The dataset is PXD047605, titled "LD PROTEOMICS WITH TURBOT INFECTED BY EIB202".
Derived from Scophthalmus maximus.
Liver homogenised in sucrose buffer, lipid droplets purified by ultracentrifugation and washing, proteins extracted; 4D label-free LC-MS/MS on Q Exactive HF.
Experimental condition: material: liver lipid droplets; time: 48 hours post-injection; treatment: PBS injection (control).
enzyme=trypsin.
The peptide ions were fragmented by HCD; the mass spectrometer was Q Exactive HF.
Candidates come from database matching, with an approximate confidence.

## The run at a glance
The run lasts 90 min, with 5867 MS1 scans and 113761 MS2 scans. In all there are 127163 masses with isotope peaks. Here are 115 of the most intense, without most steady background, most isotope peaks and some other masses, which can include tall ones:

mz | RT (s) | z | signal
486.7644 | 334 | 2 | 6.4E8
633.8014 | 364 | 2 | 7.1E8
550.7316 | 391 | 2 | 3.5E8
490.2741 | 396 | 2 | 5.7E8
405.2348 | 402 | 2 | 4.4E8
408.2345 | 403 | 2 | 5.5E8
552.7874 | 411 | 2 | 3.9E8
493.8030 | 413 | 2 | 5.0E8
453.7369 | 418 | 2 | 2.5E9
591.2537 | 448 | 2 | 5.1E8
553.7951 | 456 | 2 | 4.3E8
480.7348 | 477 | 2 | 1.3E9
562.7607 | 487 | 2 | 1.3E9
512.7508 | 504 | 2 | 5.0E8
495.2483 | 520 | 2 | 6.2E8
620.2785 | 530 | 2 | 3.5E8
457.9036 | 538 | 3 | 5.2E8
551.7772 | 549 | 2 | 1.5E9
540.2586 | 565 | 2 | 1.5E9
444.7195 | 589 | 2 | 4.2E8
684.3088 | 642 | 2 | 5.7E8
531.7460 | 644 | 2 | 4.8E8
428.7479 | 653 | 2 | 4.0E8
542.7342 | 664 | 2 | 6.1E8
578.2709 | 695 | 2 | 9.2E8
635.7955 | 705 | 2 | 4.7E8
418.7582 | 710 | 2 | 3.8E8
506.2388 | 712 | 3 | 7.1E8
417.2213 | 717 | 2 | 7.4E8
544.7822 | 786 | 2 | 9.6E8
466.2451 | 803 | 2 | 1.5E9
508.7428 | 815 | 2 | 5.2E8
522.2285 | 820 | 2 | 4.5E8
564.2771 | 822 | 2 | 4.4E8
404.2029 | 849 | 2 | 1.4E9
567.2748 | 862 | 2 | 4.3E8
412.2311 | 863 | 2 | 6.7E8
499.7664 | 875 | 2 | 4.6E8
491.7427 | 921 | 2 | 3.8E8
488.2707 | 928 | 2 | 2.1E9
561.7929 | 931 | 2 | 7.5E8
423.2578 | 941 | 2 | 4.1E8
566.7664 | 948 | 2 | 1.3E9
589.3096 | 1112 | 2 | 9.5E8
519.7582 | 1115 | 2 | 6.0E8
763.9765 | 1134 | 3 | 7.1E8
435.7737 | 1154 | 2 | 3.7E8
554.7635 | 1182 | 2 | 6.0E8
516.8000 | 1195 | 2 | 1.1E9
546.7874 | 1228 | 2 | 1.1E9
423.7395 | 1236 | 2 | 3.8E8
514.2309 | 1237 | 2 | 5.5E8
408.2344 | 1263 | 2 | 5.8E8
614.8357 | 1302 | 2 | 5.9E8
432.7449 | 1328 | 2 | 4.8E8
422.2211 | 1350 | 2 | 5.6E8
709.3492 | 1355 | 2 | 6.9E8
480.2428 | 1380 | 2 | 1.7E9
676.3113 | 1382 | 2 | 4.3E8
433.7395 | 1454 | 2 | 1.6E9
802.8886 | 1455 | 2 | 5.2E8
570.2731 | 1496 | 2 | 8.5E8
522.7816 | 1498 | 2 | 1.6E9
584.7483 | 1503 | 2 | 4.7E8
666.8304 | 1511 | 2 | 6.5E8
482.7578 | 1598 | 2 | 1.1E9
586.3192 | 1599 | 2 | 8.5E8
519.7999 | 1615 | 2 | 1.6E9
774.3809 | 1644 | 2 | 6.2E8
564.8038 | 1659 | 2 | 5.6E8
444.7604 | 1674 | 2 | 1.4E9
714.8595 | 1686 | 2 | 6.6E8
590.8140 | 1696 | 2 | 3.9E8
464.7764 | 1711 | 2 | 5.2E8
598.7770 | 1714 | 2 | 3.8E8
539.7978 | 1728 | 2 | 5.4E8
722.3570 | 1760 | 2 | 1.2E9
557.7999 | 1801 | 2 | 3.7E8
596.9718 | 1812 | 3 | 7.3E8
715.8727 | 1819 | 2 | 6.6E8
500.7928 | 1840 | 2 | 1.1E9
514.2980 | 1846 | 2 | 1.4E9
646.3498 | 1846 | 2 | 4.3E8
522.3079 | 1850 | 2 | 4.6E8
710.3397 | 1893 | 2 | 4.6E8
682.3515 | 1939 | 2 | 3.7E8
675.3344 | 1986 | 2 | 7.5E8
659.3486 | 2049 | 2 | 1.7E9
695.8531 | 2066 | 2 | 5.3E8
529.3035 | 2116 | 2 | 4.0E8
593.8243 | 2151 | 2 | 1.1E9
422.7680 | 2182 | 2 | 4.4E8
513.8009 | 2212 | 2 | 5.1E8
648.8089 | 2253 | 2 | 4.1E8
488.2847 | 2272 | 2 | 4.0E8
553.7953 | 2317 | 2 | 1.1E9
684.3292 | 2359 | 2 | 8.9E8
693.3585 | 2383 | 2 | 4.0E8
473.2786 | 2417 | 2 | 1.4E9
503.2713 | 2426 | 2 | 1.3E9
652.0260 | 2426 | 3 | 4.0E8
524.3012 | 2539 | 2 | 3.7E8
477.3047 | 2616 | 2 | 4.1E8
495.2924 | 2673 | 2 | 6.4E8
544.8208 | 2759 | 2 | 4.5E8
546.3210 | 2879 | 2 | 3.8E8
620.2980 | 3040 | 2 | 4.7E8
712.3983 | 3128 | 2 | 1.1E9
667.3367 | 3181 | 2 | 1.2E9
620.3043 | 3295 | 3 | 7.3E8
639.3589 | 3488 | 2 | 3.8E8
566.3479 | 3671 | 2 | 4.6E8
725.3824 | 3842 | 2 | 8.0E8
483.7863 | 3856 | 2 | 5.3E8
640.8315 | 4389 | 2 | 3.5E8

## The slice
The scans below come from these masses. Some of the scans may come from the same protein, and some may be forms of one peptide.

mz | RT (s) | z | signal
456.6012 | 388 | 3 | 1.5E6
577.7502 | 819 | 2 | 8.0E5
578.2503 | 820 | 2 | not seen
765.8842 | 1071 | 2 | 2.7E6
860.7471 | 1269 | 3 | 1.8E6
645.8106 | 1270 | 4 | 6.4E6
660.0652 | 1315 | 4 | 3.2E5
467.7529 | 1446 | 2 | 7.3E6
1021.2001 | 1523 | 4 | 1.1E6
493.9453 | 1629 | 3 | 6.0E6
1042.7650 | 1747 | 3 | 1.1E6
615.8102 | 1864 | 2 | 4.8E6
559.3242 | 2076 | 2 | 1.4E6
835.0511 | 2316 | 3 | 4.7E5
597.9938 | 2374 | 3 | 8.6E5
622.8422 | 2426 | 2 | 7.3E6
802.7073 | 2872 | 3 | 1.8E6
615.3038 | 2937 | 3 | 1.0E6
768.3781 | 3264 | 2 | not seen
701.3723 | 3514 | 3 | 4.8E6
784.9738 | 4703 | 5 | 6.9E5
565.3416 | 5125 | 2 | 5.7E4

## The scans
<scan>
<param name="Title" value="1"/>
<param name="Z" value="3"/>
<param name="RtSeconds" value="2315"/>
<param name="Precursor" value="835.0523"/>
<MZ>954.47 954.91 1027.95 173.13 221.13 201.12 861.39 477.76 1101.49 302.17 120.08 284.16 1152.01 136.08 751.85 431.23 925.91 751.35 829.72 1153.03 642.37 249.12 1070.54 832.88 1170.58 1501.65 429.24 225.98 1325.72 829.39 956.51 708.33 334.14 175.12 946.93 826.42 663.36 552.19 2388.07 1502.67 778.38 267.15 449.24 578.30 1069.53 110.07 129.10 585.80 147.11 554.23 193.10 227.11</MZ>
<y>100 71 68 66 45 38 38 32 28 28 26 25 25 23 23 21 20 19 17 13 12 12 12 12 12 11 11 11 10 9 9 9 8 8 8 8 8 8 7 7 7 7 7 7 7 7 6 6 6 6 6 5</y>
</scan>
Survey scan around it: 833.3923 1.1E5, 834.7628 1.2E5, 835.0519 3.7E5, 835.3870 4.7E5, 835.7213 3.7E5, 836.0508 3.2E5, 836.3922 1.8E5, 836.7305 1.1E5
Peptide: SLTFFGEGYSEDTDPSQGRPNAK
Certainty: confident, 99%
Alternative assignments: -
Protein: Saccharopine dehydrogenase-like oxidoreductase (sccpdhb, A0A8D2ZQ25)
Explained peaks: 147.11 (y1+), 429.24 (y4+), 642.37 (y6+), 477.76 (y9++), 1069.53 (y10+), 1170.58 (y11+), 585.80 (y11++), 751.35 (y14++), 832.88 (y15++), 861.39 (y16++), 925.91 (y17++), 1027.95 (y19++), 1101.49 (y20++), 1152.01 (y21++), 201.12 (b2+), 302.17 (b3+), 449.24 (b4+), 129.10 (y1-H2O+), 284.16 (b3-H2O+), 431.23 (b4-H2O+), 578.30 (b5-H2O+), 173.13 (a2+), 829.39 (p-NH3+++), 221.13 (int. TF-CO), 249.12 (int. TF), 334.14 (int. FGE), 120.08 (imm. F), 136.08 (imm. Y), 751.85 (y14++ isotope), 829.72 (p-NH3+++ isotope)

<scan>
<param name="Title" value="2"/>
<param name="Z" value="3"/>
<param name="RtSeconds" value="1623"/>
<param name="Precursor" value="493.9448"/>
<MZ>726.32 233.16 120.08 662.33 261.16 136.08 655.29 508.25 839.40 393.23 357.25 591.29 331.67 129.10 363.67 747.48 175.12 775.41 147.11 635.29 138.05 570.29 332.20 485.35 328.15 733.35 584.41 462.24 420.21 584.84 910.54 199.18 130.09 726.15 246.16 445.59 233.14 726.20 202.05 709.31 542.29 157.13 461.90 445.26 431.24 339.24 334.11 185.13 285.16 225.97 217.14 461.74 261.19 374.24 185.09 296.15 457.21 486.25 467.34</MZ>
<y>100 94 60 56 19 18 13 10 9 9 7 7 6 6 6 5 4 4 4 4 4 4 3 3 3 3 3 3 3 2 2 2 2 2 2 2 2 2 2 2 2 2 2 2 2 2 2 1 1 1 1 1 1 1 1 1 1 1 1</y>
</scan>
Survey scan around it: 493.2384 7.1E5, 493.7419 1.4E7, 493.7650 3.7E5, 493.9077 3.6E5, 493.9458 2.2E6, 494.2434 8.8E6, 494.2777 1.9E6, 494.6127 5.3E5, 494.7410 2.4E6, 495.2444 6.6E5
Peptide: no confident match
Part of the spectrum fits: FIAM(+15.99)DFAR (2+, m/z 493.74): 175.12 (y1+), 246.16 (y2+), 261.16 (b2+), 332.20 (b3+), 393.23 (y3+), 508.25 (y4+), 655.29 (y5+), 726.32 (y6+), 839.40 (y7+)

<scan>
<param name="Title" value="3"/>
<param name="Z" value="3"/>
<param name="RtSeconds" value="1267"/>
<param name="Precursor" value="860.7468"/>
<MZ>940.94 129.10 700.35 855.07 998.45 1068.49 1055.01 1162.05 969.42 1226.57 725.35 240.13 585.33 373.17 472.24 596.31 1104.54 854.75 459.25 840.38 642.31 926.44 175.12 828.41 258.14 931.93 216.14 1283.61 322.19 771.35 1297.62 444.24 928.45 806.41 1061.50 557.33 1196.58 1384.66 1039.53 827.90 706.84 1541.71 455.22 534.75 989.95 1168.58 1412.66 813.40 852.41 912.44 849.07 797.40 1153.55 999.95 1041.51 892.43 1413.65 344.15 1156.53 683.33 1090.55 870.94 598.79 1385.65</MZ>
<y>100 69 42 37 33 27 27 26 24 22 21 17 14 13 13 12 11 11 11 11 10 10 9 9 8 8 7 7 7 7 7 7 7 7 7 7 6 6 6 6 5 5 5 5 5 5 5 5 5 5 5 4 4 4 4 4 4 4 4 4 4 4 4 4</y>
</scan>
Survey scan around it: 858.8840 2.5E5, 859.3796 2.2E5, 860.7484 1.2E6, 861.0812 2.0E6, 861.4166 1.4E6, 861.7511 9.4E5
Peptide: KEDVIDPEIEESKVEDEHHFR
Certainty: confident, 99%
Alternative assignments: -
Protein: Putative plasminogen activator inhibitor 1 RNA-binding protein-like (serbp1a, A0A2U9C4H6)
Explained peaks: 175.12 (y1+), 322.19 (y2+), 459.25 (y3+), 596.31 (y4+), 725.35 (y5+), 840.38 (y6+), 969.42 (y7+), 1068.49 (y8+), 534.75 (y8++), 1196.58 (y9+), 598.79 (y9++), 1283.61 (y10+), 642.31 (y10++), 1412.66 (y11+), 706.84 (y11++), 1541.71 (y12+), 771.35 (y12++), 827.90 (y13++), 892.43 (y14++), 940.94 (y15++), 998.45 (y16++), 1055.01 (y17++), 1104.54 (y18++), 1162.05 (y19++), 1226.57 (y20++), 258.14 (b2+), 373.17 (b3+), 472.24 (b4+), 585.33 (b5+), 700.35 (b6+), 797.40 (b7+), 926.44 (b8+), 1039.53 (b9+), 1168.58 (b10+), 1297.62 (b11+), 1384.66 (b12+), 806.41 (b14++), 870.94 (b15++), 928.45 (b16++), 1061.50 (b18++), 931.93 (y15-H2O++), 989.95 (y16-NH3++), 1153.55 (y19-NH3++), 240.13 (b2-H2O+), 455.22 (b4-NH3+), 683.33 (b6-NH3+), 444.24 (a4+), 557.33 (a5+), 854.75 (p-H2O+++), 855.07 (p-NH3+++), 216.14 (int. SK), 344.15 (int. EDV)

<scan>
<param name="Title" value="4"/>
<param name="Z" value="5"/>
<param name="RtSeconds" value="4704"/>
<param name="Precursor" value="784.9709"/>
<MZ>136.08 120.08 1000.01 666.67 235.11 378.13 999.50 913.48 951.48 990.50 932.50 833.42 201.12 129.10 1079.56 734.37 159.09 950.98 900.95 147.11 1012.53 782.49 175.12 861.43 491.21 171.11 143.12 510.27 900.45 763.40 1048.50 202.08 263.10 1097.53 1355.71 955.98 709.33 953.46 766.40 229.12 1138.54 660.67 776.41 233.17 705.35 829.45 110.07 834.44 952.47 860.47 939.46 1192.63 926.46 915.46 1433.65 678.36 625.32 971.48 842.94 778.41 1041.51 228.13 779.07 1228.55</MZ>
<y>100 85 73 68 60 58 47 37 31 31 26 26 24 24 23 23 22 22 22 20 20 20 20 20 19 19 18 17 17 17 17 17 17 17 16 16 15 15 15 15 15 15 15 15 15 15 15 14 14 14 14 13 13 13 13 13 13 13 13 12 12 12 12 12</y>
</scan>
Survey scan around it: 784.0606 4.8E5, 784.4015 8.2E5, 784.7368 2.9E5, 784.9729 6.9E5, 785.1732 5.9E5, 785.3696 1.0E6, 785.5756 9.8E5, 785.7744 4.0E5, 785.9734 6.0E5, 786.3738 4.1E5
Peptide: no peptide assigned

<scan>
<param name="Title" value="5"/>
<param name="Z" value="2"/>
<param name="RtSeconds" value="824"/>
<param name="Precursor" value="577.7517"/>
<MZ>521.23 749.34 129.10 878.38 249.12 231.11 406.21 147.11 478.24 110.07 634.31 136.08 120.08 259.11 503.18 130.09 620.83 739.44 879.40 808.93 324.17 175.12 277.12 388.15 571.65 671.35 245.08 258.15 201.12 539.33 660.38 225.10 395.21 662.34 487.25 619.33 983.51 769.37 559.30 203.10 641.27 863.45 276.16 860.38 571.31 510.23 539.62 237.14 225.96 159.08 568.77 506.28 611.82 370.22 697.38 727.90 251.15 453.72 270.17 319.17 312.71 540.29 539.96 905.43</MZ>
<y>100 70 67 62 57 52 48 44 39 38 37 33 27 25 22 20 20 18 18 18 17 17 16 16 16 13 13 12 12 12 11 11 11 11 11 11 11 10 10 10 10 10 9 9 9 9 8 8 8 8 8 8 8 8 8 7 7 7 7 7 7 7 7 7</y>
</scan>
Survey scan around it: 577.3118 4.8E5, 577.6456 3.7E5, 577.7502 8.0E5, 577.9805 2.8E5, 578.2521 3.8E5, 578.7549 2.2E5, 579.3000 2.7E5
Peptide: EFEDIDSSGR
Certainty: confident, 99%
Alternative assignments: -
Protein: Tyrosine-protein phosphatase non-receptor type (PTPN2, A0A2U9AZS4)
Explained peaks: 175.12 (y1+), 319.17 (y3+), 406.21 (y4+), 521.23 (y5+), 634.31 (y6+), 749.34 (y7+), 878.38 (y8+), 277.12 (b2+), 860.38 (y8-H2O+), 259.11 (b2-H2O+), 388.15 (b3-H2O+), 503.18 (b4-H2O+), 249.12 (a2+), 245.08 (int. ED), 120.08 (imm. F)

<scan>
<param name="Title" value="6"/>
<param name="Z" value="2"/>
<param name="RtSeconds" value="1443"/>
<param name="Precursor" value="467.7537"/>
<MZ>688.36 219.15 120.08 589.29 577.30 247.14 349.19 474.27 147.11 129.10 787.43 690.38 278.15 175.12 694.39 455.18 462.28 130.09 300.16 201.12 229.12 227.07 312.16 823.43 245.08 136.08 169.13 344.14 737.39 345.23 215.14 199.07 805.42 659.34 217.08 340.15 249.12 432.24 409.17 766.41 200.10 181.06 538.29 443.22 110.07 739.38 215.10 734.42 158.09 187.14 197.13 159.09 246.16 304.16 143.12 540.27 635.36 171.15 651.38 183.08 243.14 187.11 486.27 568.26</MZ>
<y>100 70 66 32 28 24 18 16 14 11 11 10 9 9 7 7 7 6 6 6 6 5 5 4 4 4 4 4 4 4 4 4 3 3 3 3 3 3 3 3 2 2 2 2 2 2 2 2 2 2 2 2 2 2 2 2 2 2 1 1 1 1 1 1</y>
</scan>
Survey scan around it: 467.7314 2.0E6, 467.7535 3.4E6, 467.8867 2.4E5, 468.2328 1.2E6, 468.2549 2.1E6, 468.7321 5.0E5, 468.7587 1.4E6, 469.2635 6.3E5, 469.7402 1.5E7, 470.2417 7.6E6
Peptide: FVVDEVAR
Certainty: confident, 99%
Alternative assignments: -
Protein: Saccharopine dehydrogenase-like oxidoreductase (sccpdhb, A0A8D2ZQ25)
Explained peaks: 175.12 (y1+), 246.16 (y2+), 345.23 (y3+), 474.27 (y4+), 589.29 (y5+), 688.36 (y6+), 787.43 (y7+), 247.14 (b2+), 158.09 (y1-NH3+), 219.15 (a2+), 187.11 (int. VD-CO), 201.12 (int. EV-CO), 215.10 (int. VD), 217.08 (int. DE-CO), 227.07 (int. DE-H2O), 229.12 (int. EV), 245.08 (int. DE), 300.16 (int. EVA), 344.14 (int. VDE), 443.22 (int. VVDE), 120.08 (imm. F)

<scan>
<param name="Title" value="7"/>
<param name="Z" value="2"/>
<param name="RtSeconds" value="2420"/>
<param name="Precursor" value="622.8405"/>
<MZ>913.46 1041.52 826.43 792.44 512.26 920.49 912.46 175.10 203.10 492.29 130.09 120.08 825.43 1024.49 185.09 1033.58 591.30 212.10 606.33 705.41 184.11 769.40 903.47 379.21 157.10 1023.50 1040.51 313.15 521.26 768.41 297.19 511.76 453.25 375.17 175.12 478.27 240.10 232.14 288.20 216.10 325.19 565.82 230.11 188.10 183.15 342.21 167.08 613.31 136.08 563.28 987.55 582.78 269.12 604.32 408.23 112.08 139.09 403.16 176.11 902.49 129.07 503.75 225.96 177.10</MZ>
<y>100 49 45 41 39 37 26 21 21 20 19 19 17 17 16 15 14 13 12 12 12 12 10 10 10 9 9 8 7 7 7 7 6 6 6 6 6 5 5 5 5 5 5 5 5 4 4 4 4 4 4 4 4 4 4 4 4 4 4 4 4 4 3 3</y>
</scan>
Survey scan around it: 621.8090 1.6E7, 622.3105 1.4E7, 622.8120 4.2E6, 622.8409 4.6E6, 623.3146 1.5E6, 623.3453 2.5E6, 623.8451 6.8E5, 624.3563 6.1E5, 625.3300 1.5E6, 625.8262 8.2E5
Peptide: NPLTNESLTKK
Certainty: possible, 40%
Alternative assignments: -
Protein: Cis-aconitate decarboxylase (SMAX5B_008911, A0A2U9C726), if the peptide is right
Explained peaks: 705.41 (y6+), 920.49 (y8+), 1033.58 (y9+), 565.82 (y10++), 212.10 (b2+), 325.19 (b3+), 130.09 (y1-NH3+), 902.49 (y8-H2O+), 903.47 (y8-NH3+), 408.23 (b4-H2O+), 184.11 (a2+), 297.19 (a3+)

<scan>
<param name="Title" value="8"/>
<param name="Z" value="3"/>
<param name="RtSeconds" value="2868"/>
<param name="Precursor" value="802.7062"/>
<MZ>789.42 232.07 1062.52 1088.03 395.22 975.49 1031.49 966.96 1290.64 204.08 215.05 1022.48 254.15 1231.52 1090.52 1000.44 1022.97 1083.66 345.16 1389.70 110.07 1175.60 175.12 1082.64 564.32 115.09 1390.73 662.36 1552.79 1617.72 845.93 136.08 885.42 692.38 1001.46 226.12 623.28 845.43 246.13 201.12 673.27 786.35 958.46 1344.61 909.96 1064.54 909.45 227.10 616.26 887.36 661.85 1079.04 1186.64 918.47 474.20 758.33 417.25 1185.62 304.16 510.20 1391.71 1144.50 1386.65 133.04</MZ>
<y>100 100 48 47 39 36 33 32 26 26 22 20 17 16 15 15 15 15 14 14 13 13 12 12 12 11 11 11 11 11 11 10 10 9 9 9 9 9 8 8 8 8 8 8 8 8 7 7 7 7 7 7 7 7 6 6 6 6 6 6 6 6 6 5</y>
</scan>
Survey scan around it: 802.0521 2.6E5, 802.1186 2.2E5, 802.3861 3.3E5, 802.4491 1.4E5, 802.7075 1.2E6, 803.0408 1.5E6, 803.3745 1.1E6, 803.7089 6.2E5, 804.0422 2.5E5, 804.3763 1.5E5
Peptide: AC(+57.02)IEN(+0.98)GAHYVDISGEPQFLER
Certainty: confident, 99%
Alternative assignments: -
Protein: Saccharopine dehydrogenase-like oxidoreductase (sccpdhb, A0A8D2ZQ25)
Explained peaks: 175.12 (y1+), 304.16 (y2+), 417.25 (y3+), 564.32 (y4+), 692.38 (y5+), 789.42 (y6+), 395.22 (y6++), 918.47 (y7+), 975.49 (y8+), 1062.52 (y9+), 1175.60 (y10+), 1290.64 (y11+), 1389.70 (y12+), 1552.79 (y13+), 845.43 (y14++), 909.45 (y16++), 966.96 (y17++), 1031.49 (y18++), 1088.03 (y19++), 232.07 (b2+), 345.16 (b3+), 474.20 (b4+), 1231.52 (b11+), 616.26 (b11++), 1344.61 (b12+), 1617.72 (b15+), 958.46 (y8-NH3+), 1022.48 (y18-H2O++), 1022.97 (y18-NH3++), 1079.04 (y19-H2O++), 204.08 (a2+), 201.12 (int. IS), 226.12 (int. PQ), 227.10 (int. EP), 110.07 (imm. H), 133.04 (imm. C(cam)), 136.08 (imm. Y), 845.93 (y14++ isotope)

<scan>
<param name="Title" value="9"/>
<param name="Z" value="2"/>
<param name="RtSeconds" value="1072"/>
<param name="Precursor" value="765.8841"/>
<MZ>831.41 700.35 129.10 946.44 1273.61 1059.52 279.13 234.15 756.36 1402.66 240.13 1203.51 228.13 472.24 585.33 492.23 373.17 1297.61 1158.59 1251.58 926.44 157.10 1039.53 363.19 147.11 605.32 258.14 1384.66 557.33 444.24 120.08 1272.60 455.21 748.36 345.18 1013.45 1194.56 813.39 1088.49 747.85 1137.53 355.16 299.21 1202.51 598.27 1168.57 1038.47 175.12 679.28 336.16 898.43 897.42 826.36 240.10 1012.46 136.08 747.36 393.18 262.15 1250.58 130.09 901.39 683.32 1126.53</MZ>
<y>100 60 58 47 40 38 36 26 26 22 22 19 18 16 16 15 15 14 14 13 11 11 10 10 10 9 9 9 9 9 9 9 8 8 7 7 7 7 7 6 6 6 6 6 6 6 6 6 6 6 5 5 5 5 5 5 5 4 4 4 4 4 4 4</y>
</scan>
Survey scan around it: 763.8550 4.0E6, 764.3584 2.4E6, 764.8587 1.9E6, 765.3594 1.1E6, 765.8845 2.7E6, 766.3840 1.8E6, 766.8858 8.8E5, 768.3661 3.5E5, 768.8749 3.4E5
Compared with scan 3, this peptide measures about 1049.46 Da lighter. The peaks in common include that scan's b4+, b5+, b6+, b8+, b9+, b10+, b11+ and b12+. Moved by the same mass: that scan's y9+ to 147.11 (y1+ here), y10+ to 234.15 (y2+ here), y11+ to 363.19 (y3+ here), y12+ to 492.23 (y4+ here).
Peptide: KEDVIDPEIEESK
Certainty: confident, 99%
Alternative assignments: -
Protein: Putative plasminogen activator inhibitor 1 RNA-binding protein-like (serbp1a, A0A2U9C4H6)
Explained peaks: 147.11 (y1+), 234.15 (y2+), 363.19 (y3+), 492.23 (y4+), 605.32 (y5+), 831.41 (y7+), 946.44 (y8+), 1059.52 (y9+), 1158.59 (y10+), 1273.61 (y11+), 1402.66 (y12+), 258.14 (b2+), 373.17 (b3+), 472.24 (b4+), 585.33 (b5+), 700.35 (b6+), 926.44 (b8+), 1039.53 (b9+), 1168.57 (b10+), 1297.61 (b11+), 1384.66 (b12+), 129.10 (y1-H2O+), 130.09 (y1-NH3+), 813.39 (y7-H2O+), 240.13 (b2-H2O+), 355.16 (b3-H2O+), 455.21 (b4-NH3+), 683.32 (b6-NH3+), 345.18 (a3+), 444.24 (a4+), 557.33 (a5+), 598.27 (int. PEIEE)

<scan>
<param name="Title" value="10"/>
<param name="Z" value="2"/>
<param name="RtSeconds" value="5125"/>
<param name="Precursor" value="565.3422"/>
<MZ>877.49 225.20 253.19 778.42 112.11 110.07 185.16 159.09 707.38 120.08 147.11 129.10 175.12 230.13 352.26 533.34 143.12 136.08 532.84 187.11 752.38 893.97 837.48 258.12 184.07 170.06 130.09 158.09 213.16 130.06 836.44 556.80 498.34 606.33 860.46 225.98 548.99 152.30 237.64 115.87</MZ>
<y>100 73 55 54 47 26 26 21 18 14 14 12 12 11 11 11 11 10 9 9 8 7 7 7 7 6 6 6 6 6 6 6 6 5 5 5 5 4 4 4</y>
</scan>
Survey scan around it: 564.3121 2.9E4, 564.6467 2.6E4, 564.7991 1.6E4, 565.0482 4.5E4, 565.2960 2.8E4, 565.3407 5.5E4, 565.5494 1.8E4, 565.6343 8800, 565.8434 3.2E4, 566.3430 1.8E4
Peptide: none found

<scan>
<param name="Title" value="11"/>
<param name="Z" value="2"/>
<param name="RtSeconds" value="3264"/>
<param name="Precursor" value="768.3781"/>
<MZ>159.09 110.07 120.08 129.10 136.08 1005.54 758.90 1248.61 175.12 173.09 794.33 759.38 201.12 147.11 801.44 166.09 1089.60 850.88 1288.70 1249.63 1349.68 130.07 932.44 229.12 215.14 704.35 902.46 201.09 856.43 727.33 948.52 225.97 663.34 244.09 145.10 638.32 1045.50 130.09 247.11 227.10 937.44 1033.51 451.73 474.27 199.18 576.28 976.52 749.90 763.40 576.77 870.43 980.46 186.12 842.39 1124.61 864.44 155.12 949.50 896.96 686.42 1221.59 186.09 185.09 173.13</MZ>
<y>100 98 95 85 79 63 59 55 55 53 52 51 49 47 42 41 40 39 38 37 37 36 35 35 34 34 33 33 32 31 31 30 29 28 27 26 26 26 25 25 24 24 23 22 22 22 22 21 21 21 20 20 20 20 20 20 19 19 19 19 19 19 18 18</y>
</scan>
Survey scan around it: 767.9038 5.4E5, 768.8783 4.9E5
Peptide: no reliable match

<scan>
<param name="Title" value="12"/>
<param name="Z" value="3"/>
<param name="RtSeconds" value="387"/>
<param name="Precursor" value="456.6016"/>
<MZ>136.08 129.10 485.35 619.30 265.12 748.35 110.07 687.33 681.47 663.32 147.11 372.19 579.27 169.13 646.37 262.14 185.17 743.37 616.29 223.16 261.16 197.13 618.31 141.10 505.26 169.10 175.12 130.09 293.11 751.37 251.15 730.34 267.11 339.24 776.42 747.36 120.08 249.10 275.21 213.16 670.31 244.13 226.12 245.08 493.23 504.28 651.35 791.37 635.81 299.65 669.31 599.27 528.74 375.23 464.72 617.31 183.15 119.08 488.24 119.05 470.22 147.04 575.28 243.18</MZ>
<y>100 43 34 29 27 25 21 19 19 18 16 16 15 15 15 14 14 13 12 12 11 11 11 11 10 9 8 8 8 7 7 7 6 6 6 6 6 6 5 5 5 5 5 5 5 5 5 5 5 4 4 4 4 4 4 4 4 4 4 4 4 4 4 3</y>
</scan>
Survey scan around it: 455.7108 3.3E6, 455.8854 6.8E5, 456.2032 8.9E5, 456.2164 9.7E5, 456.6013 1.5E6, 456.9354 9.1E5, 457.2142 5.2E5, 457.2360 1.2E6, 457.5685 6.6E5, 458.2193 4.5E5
Peptide: KEETQAPVPLKK
Certainty: confident, 99%
Alternative assignments: -
Protein: Putative plasminogen activator inhibitor 1 RNA-binding protein-like (serbp1a, A0A2U9C4H6)
Explained peaks: 147.11 (y1+), 275.21 (y2+), 485.35 (y4+), 243.18 (y4++), 681.47 (y6+), 488.24 (b4+), 616.29 (b5+), 687.33 (b6+), 129.10 (y1-H2O+), 130.09 (y1-NH3+), 470.22 (b4-H2O+), 599.27 (b5-NH3+), 299.65 (b5-H2O++), 669.31 (b6-H2O+), 670.31 (b6-NH3+)

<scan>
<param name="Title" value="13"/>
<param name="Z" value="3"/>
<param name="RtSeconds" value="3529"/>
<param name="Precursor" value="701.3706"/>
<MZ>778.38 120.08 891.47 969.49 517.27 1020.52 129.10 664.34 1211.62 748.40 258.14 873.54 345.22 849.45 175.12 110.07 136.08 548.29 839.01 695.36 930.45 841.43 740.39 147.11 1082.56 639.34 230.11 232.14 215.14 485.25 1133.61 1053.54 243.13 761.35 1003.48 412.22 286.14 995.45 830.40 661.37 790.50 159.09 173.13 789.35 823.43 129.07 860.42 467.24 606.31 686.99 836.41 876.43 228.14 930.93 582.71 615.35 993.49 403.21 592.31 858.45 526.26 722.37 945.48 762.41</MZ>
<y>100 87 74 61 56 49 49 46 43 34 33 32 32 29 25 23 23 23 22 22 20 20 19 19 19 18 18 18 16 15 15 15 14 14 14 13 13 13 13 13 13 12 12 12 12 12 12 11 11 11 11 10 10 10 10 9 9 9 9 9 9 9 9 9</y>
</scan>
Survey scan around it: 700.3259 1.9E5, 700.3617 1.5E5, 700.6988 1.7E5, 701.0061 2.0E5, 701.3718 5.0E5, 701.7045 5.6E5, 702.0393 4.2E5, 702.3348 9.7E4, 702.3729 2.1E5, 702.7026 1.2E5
Peptide: KPANDITTQLEINFGDLGR
Certainty: confident, 99%
Alternative assignments: -
Protein: Putative plasminogen activator inhibitor 1 RNA-binding protein-like (serbp1a, A0A2U9C4H6)
Explained peaks: 175.12 (y1+), 232.14 (y2+), 345.22 (y3+), 517.27 (y5+), 664.34 (y6+), 778.38 (y7+), 891.47 (y8+), 526.26 (b5+), 639.34 (b6+), 740.39 (b7+), 969.49 (b9+), 485.25 (b9++), 1211.62 (b11+), 606.31 (b11++), 1003.48 (y9-NH3+), 930.45 (y17-NH3++), 823.43 (b8-H2O+), 412.22 (b8-H2O++), 695.36 (p-H2O+++), 215.14 (int. IT), 228.14 (int. IN), 230.11 (int. TQ), 243.13 (int. LE), 286.14 (int. GDL), 120.08 (imm. F)

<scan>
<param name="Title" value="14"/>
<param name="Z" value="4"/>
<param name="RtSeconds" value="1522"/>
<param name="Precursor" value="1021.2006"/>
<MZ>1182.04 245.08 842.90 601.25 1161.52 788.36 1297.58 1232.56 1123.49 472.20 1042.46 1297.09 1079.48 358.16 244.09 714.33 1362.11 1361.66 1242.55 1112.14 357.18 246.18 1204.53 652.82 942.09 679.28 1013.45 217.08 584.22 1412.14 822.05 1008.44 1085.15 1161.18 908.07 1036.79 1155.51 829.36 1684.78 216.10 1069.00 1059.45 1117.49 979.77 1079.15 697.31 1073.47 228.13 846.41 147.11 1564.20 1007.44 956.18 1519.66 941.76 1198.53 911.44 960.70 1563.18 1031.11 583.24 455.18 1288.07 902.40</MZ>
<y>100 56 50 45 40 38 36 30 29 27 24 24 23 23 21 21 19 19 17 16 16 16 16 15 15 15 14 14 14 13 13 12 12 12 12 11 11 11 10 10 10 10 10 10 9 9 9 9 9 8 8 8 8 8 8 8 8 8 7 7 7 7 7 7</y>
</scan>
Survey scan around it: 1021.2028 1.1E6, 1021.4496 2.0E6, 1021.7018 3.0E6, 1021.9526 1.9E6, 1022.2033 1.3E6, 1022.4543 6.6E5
Peptide: DELNELDQSTNTEETPEGEEHPPADSENKENEVEVK
Certainty: confident, 99%
Alternative assignments: -
Protein: Putative plasminogen activator inhibitor 1 RNA-binding protein-like (serbp1a, A0A2U9C4H6)
Explained peaks: 147.11 (y1+), 246.18 (y2+), 652.82 (y11++), 842.90 (y15++), 911.44 (y16++), 1069.00 (y19++), 1182.04 (y21++), 788.36 (y21+++), 1232.56 (y22++), 822.05 (y22+++), 1297.09 (y23++), 908.07 (y24+++), 1412.14 (y25++), 941.76 (y25+++), 979.77 (y26+++), 1519.66 (y27++), 1013.45 (y27+++), 1563.18 (y28++), 1042.46 (y28+++), 1085.15 (y29+++), 1123.49 (y30+++), 1161.18 (y31+++), 245.08 (b2+), 358.16 (b3+), 472.20 (b4+), 601.25 (b5+), 714.33 (b6+), 829.36 (b7+), 1079.48 (b29+++), 1288.07 (y23-H2O++), 455.18 (b4-NH3+), 583.24 (b5-H2O+), 584.22 (b5-NH3+), 697.31 (b6-NH3+), 217.08 (a2+), 216.10 (int. QS), 228.13 (int. LN), 244.09 (int. NE), 357.18 (int. ELN), 1161.52 (y31+++ isotope)

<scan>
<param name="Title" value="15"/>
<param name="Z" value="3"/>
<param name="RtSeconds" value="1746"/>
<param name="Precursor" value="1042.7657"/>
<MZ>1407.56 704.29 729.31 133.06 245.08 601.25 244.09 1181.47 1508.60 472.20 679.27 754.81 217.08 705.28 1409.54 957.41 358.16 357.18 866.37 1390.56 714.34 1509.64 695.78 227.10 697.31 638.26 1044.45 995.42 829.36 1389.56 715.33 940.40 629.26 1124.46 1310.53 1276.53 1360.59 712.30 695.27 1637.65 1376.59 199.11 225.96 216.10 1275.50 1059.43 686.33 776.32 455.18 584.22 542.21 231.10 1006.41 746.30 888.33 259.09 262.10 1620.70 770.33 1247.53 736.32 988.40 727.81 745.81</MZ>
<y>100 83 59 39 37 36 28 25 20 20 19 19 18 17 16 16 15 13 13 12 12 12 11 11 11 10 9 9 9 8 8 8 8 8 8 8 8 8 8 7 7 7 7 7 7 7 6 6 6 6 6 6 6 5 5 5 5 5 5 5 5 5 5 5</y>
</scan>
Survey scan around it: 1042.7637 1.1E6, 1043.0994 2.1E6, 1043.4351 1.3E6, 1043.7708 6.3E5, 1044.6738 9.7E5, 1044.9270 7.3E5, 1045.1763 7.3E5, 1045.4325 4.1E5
Compared with scan 14, this peptide measures about 955.50 Da lighter. Recurring here: scan 14's b2+, b3+, b4+, b5+, b6+ and b7+. Shifted by that mass, divided by the ion's charge: that scan's y21++ to 704.29 (y13++ here), y22++ to 754.81 (y14++ here).
Peptide: DELNELDQSTNTEETPEGEEHPPADSEN
Certainty: confident, 99%
Alternative assignments: -
Protein: Putative plasminogen activator inhibitor 1 RNA-binding protein-like (serbp1a, A0A2U9C4H6)
Explained peaks: 133.06 (y1+), 262.10 (y2+), 729.31 (y7+), 866.37 (y8+), 995.42 (y9+), 1124.46 (y10+), 1181.47 (y11+), 1310.53 (y12+), 1407.56 (y13+), 704.29 (y13++), 1508.60 (y14+), 754.81 (y14++), 1637.65 (y15+), 245.08 (b2+), 358.16 (b3+), 472.20 (b4+), 601.25 (b5+), 714.34 (b6+), 829.36 (b7+), 957.41 (b8+), 1044.45 (b9+), 1360.59 (b12+), 1389.56 (b25++), 244.09 (y2-H2O+), 1390.56 (y13-NH3+), 695.27 (y13-H2O++), 695.78 (y13-NH3++), 745.81 (y14-H2O++), 746.30 (y14-NH3++), 455.18 (b4-NH3+), 584.22 (b5-NH3+), 697.31 (b6-NH3+), 940.40 (b8-NH3+), 217.08 (a2+), 199.11 (int. TP), 216.10 (int. QS), 227.10 (int. PE), 231.10 (int. TE), 259.09 (int. EE), 357.18 (int. ELN), 542.21 (int. PEGEE), 679.27 (int. PEGEEH)

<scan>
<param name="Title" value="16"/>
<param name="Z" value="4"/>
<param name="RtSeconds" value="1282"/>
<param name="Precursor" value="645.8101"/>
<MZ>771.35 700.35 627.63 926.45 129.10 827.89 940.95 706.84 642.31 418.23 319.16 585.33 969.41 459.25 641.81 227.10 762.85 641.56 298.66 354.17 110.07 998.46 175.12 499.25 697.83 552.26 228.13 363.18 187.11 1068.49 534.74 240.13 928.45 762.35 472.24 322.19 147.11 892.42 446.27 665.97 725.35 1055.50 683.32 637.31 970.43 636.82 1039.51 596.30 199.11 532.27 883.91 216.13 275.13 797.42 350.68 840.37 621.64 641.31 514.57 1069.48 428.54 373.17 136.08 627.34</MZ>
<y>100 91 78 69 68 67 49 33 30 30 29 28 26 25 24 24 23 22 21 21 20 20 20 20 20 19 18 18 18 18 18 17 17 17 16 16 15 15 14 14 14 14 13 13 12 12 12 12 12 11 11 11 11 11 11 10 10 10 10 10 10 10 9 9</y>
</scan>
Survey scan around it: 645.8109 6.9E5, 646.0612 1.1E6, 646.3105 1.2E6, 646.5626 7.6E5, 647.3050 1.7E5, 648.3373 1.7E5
Same neutral mass as scan 3, at another charge and at about the same time. Shared peaks include that scan's y8++, y10++, y11++, y12++, y13++, y14++, y15++ and y16++.
Peptide: KEDVIDPEIEESKVEDEHHFR
Certainty: confident, 99%
Alternative assignments: -
Protein: Putative plasminogen activator inhibitor 1 RNA-binding protein-like (serbp1a, A0A2U9C4H6)
Explained peaks: 175.12 (y1+), 322.19 (y2+), 459.25 (y3+), 596.30 (y4+), 298.66 (y4++), 725.35 (y5+), 363.18 (y5++), 840.37 (y6+), 969.41 (y7+), 1068.49 (y8+), 534.74 (y8++), 642.31 (y10++), 428.54 (y10+++), 706.84 (y11++), 771.35 (y12++), 514.57 (y12+++), 827.89 (y13++), 552.26 (y13+++), 892.42 (y14++), 940.95 (y15++), 627.63 (y15+++), 998.46 (y16++), 665.97 (y16+++), 373.17 (b3+), 472.24 (b4+), 585.33 (b5+), 700.35 (b6+), 350.68 (b6++), 797.42 (b7+), 926.45 (b8+), 1039.51 (b9+), 928.45 (b16++), 354.17 (y5-H2O++), 697.83 (y11-H2O++), 762.35 (y12-H2O++), 762.85 (y12-NH3++), 883.91 (y14-NH3++), 240.13 (b2-H2O+), 683.32 (b6-NH3+), 641.31 (p-H2O++++), 641.56 (p-NH3++++), 199.11 (int. PE-CO), 216.13 (int. SK), 227.10 (int. PE), 275.13 (int. HH), 110.07 (imm. H), 641.81 (p-NH3++++ isotope)

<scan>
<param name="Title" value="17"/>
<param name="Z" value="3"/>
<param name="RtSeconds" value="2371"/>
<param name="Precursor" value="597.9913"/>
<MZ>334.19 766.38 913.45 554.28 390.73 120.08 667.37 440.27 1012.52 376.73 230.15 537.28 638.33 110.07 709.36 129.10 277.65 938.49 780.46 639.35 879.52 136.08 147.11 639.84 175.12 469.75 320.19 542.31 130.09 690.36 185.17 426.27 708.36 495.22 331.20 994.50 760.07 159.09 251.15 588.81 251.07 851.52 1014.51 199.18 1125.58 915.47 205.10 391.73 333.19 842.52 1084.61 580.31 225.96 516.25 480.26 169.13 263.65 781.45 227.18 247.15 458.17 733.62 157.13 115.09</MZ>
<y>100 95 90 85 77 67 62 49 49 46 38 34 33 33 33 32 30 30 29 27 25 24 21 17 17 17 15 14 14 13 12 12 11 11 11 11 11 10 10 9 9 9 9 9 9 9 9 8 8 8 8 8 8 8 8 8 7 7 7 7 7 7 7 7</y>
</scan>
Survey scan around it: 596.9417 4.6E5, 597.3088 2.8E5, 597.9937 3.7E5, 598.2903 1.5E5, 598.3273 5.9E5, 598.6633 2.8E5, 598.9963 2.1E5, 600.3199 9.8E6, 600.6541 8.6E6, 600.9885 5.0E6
Peptide: RPYHIIVFGATGFTGR
Certainty: confident, 99%
Alternative assignments: -
Protein: Saccharopine dehydrogenase-like oxidoreductase (sccpdhb, A0A8D2ZQ25)
Explained peaks: 175.12 (y1+), 333.19 (y3+), 480.26 (y4+), 537.28 (y5+), 638.33 (y6+), 709.36 (y7+), 766.38 (y8+), 913.45 (y9+), 1012.52 (y10+), 554.28 (b4+), 277.65 (b4++), 667.37 (b5+), 334.19 (b5++), 390.73 (b6++), 879.52 (b7+), 440.27 (b7++), 542.31 (b9++), 199.18 (int. II-CO), 205.10 (int. FG), 227.18 (int. II), 251.15 (int. HI), 110.07 (imm. H), 120.08 (imm. F), 136.08 (imm. Y)

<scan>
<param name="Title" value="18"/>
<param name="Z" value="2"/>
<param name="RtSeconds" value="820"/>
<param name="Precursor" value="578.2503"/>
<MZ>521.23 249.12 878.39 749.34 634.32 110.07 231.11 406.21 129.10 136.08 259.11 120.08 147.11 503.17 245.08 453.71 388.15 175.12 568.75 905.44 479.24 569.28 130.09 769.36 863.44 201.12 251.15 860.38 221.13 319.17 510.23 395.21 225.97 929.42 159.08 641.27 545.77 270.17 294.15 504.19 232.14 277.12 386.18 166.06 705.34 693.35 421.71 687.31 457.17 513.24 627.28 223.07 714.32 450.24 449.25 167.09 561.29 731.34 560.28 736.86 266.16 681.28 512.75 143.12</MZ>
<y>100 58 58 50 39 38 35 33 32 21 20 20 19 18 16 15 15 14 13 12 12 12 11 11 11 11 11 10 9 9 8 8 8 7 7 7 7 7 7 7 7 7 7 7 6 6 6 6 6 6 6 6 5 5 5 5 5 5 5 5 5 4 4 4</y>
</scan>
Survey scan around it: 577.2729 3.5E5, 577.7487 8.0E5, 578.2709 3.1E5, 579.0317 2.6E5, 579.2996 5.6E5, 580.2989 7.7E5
Peptide: EFEDIDSSGR isolated at M+1
Certainty: confident, 99%
Alternative assignments: -
Protein: Tyrosine-protein phosphatase non-receptor type (PTPN2, A0A2U9AZS4)
Explained peaks: 175.12 (y1+), 232.14 (y2+), 319.17 (y3+), 406.21 (y4+), 521.23 (y5+), 634.32 (y6+), 749.34 (y7+), 878.39 (y8+), 277.12 (b2+), 731.34 (y7-H2O+), 860.38 (y8-H2O+), 259.11 (b2-H2O+), 388.15 (b3-H2O+), 249.12 (a2+), 245.08 (int. ED), 120.08 (imm. F)

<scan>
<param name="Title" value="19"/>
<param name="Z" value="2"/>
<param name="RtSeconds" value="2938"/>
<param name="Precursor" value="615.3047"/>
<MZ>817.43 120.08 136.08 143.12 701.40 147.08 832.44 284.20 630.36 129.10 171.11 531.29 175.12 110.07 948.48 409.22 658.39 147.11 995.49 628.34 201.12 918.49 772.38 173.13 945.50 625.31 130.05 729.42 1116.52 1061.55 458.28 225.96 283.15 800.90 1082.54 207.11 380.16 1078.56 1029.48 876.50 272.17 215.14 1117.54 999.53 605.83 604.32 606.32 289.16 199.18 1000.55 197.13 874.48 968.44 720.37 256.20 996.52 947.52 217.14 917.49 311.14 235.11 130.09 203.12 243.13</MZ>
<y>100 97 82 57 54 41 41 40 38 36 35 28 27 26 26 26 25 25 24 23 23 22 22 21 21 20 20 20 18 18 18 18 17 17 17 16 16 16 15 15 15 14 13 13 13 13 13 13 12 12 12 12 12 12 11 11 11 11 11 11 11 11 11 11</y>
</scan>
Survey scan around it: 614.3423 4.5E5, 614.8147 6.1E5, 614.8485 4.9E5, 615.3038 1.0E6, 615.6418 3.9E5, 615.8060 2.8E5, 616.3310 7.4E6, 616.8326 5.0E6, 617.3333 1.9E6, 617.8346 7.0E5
Peptide: FSYMAVIEGGR
Certainty: confident, 99%
Alternative assignments: -
Protein: Tyrosine-protein phosphatase non-receptor type (PTPN2, A0A2U9AZS4)
Explained peaks: 175.12 (y1+), 289.16 (y3+), 531.29 (y5+), 630.36 (y6+), 701.40 (y7+), 832.44 (y8+), 995.49 (y9+), 1082.54 (y10+), 235.11 (b2+), 380.16 (b3-H2O+), 207.11 (a2+), 284.20 (int. AVI), 120.08 (imm. F), 136.08 (imm. Y)

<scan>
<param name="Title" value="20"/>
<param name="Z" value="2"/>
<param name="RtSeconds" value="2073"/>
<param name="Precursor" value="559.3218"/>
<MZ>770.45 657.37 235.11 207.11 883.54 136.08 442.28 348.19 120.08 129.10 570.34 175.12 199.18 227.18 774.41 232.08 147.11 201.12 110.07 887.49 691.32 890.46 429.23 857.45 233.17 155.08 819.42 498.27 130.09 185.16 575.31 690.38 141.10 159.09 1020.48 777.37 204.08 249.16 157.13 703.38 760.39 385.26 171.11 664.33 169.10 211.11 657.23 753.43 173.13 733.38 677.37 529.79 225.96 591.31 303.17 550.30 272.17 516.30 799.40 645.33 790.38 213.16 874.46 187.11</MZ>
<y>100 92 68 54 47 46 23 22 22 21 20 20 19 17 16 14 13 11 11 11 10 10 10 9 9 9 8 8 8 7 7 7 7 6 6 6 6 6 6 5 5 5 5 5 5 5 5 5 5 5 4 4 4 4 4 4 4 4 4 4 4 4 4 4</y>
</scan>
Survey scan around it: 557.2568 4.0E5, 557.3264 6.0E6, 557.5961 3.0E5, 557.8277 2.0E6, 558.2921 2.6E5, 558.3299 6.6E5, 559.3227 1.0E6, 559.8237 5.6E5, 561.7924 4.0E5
Peptide: AYILSQGPLR
Certainty: confident, 99%
Alternative assignments: -
Protein: Tyrosine-protein phosphatase non-receptor type (PTPN2, A0A2U9AZS4)
Explained peaks: 175.12 (y1+), 385.26 (y3+), 442.28 (y4+), 570.34 (y5+), 657.37 (y6+), 770.45 (y7+), 883.54 (y8+), 235.11 (b2+), 348.19 (b3+), 733.38 (b7+), 207.11 (a2+), 155.08 (int. GP), 173.13 (int. LS-CO), 199.18 (int. IL-CO), 201.12 (int. LS), 227.18 (int. IL), 136.08 (imm. Y)

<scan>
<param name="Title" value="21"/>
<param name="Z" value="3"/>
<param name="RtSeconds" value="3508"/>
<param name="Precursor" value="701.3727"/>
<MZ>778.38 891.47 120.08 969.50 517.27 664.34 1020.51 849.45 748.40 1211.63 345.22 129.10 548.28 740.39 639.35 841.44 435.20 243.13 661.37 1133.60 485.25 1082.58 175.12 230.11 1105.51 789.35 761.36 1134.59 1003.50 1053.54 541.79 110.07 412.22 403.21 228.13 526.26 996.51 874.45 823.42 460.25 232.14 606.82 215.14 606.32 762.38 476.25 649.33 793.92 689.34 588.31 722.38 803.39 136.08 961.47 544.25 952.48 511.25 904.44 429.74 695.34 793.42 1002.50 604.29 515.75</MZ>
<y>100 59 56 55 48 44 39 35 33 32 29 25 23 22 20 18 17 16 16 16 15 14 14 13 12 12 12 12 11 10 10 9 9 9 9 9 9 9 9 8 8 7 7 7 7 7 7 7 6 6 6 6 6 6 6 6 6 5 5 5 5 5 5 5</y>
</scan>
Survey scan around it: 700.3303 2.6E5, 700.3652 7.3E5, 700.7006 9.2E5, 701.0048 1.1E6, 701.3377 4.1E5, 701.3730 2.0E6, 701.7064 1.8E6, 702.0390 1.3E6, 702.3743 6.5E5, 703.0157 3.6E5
Same precursor as scan 13 and at about the same time. Shared peaks include scan 13's b11++, y1+, y2+, y3+, y5+, y6+, y7+ and y8+.
Peptide: KPANDITTQLEINFGDLGR
Certainty: probable, 90%
Alternative assignments: -
Protein: Putative plasminogen activator inhibitor 1 RNA-binding protein-like (serbp1a, A0A2U9C4H6)
Explained peaks: 175.12 (y1+), 232.14 (y2+), 345.22 (y3+), 460.25 (y4+), 517.27 (y5+), 664.34 (y6+), 778.38 (y7+), 891.47 (y8+), 1020.51 (y9+), 1133.60 (y10+), 526.26 (b5+), 639.35 (b6+), 740.39 (b7+), 841.44 (b8+), 969.50 (b9+), 485.25 (b9++), 1082.58 (b10+), 541.79 (b10++), 1211.63 (b11+), 606.32 (b11++), 793.42 (b14++), 761.36 (y7-NH3+), 874.45 (y8-NH3+), 1002.50 (y9-H2O+), 722.38 (b7-H2O+), 412.22 (b8-H2O++), 952.48 (b9-NH3+), 476.25 (b9-H2O++), 215.14 (int. IT), 228.13 (int. IN), 230.11 (int. TQ), 243.13 (int. LE), 511.25 (int. PANDI), 120.08 (imm. F), 606.82 (b11++ isotope), 793.92 (b14++ isotope)

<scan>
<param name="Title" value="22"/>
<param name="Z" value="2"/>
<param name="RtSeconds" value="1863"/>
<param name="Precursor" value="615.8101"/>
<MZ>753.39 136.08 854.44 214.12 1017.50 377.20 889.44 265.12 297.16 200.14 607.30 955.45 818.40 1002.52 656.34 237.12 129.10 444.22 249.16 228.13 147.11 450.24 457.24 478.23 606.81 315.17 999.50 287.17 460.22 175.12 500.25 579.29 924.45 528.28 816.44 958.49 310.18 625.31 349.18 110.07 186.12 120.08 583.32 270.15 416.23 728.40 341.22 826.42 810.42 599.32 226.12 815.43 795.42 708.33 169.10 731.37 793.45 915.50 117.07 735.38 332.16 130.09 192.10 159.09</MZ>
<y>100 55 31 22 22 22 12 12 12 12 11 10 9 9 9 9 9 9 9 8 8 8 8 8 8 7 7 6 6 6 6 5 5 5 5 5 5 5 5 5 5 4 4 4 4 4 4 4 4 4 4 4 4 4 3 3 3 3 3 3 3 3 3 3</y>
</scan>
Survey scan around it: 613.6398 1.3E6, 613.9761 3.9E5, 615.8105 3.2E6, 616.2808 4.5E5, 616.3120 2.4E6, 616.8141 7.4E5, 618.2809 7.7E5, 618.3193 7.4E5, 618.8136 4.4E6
Peptide: GGVYTPGAAFYK
Certainty: confident, 99%
Alternative assignments: -
Protein: Saccharopine dehydrogenase-like oxidoreductase (sccpdhb, A0A8D2ZQ25)
Explained peaks: 147.11 (y1+), 310.18 (y2+), 457.24 (y3+), 528.28 (y4+), 599.32 (y5+), 656.34 (y6+), 753.39 (y7+), 377.20 (y7++), 854.44 (y8+), 1017.50 (y9+), 214.12 (b3+), 478.23 (b5+), 129.10 (y1-H2O+), 130.09 (y1-NH3+), 999.50 (y9-H2O+), 500.25 (y9-H2O++), 460.22 (b5-H2O+), 186.12 (a3+), 450.24 (a5+), 606.81 (p-H2O++), 607.30 (p-NH3++), 226.12 (int. PGA), 237.12 (int. YT-CO), 265.12 (int. YT), 297.16 (int. PGAA), 444.22 (int. PGAAF), 120.08 (imm. F), 136.08 (imm. Y)

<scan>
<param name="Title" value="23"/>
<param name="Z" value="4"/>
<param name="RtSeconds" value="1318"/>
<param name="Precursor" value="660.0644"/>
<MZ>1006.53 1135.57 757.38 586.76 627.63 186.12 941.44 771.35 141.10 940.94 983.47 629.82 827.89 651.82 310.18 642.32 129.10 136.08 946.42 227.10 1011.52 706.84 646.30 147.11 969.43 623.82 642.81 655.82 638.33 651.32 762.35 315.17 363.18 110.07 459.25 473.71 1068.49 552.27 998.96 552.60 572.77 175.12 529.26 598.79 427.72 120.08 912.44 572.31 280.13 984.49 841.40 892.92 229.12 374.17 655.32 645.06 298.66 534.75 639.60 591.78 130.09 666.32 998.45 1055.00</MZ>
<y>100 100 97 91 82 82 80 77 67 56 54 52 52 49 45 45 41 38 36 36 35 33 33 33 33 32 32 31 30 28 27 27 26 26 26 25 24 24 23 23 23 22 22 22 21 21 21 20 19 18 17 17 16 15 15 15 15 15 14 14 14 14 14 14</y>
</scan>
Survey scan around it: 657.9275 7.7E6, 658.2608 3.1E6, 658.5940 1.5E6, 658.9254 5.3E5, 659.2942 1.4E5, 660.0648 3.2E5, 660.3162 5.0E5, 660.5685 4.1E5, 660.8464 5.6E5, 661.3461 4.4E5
Peptide: KE(+57.02)DVIDPEIEESKVEDEHHFR
Certainty: possible, 40%
Alternative assignments: K(+57.02)EDVIDPEIEESKVEDEHHFR (unlikely, 30%); (+57.02)-KEDVIDPEIEESKVEDEHHFR (unlikely, 10%); KED(+57.02)VIDPEIEESKVEDEHHFR (unlikely, 10%)
The site of the modification is ambiguous.
Protein: Putative plasminogen activator inhibitor 1 RNA-binding protein-like (serbp1a, A0A2U9C4H6)
Explained peaks (top candidate): 175.12 (y1+), 459.25 (y3+), 298.66 (y4++), 363.18 (y5++), 969.43 (y7+), 1068.49 (y8+), 534.75 (y8++), 598.79 (y9++), 706.84 (y11++), 771.35 (y12++), 827.89 (y13++), 552.27 (y13+++), 940.94 (y15++), 627.63 (y15+++), 998.45 (y16++), 1055.00 (y17++), 315.17 (b2+), 529.26 (b4+), 757.38 (b6+), 427.72 (b7++), 983.47 (b8+), 762.35 (y12-H2O++), 655.82 (p-NH3++++), 110.07 (imm. H), 120.08 (imm. F), 941.44 (y15++ isotope)

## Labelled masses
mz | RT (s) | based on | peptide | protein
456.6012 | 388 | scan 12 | KEETQAPVPLKK | serbp1a
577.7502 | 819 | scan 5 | EFEDIDSSGR | PTPN2
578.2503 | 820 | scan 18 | EFEDIDSSGR isolated at M+1 | PTPN2
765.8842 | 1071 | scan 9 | KEDVIDPEIEESK | serbp1a
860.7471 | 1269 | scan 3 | KEDVIDPEIEESKVEDEHHFR | serbp1a
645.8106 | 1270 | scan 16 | KEDVIDPEIEESKVEDEHHFR | serbp1a
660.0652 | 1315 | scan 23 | KE(+57.02)DVIDPEIEESKVEDEHHFR (site uncertain) | serbp1a
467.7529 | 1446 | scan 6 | FVVDEVAR | sccpdhb
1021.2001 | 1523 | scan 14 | DELNELDQSTNTEETPEGEEHPPADSENKENEVEVK | serbp1a
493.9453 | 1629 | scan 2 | unlabelled | -
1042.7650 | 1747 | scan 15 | DELNELDQSTNTEETPEGEEHPPADSEN | serbp1a
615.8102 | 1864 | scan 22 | GGVYTPGAAFYK | sccpdhb
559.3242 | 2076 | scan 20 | AYILSQGPLR | PTPN2
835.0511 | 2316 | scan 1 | SLTFFGEGYSEDTDPSQGRPNAK | sccpdhb
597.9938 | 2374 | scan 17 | RPYHIIVFGATGFTGR | sccpdhb
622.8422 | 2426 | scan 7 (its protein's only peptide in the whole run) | NPLTNESLTKK (only a guess) | Cis-aconitate decarboxylase (A0A2U9C726), if the peptide is right (rests on one peptide)
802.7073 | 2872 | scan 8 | AC(+57.02)IEN(+0.98)GAHYVDISGEPQFLER | sccpdhb
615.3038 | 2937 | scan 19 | FSYMAVIEGGR | PTPN2
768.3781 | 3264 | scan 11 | unlabelled | -
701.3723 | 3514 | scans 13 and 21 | KPANDITTQLEINFGDLGR | serbp1a
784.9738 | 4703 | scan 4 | unlabelled | -
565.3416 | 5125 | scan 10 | unlabelled | -

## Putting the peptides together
- Scans 1, 6, 8, 17 and 22: 5 peptides of Saccharopine dehydrogenase-like oxidoreductase (sccpdhb, A0A8D2ZQ25). These scans cover residues 9-32, 115-135, 341-363 and 400-411 of its 448 residues.
- Scans 3, 9, 12, 13, 14, 15, 16, 21 and 23: 6 peptides of Putative plasminogen activator inhibitor 1 RNA-binding protein-like (serbp1a, A0A2U9C4H6). These scans cover residues 73-84, 218-253 and 304-343 of its 408 residues.
- Scans 5, 18, 19 and 20: 3 peptides of Tyrosine-protein phosphatase non-receptor type (PTPN2, A0A2U9AZS4). These scans cover residues 4-13, 78-87 and 267-277 of its 418 residues.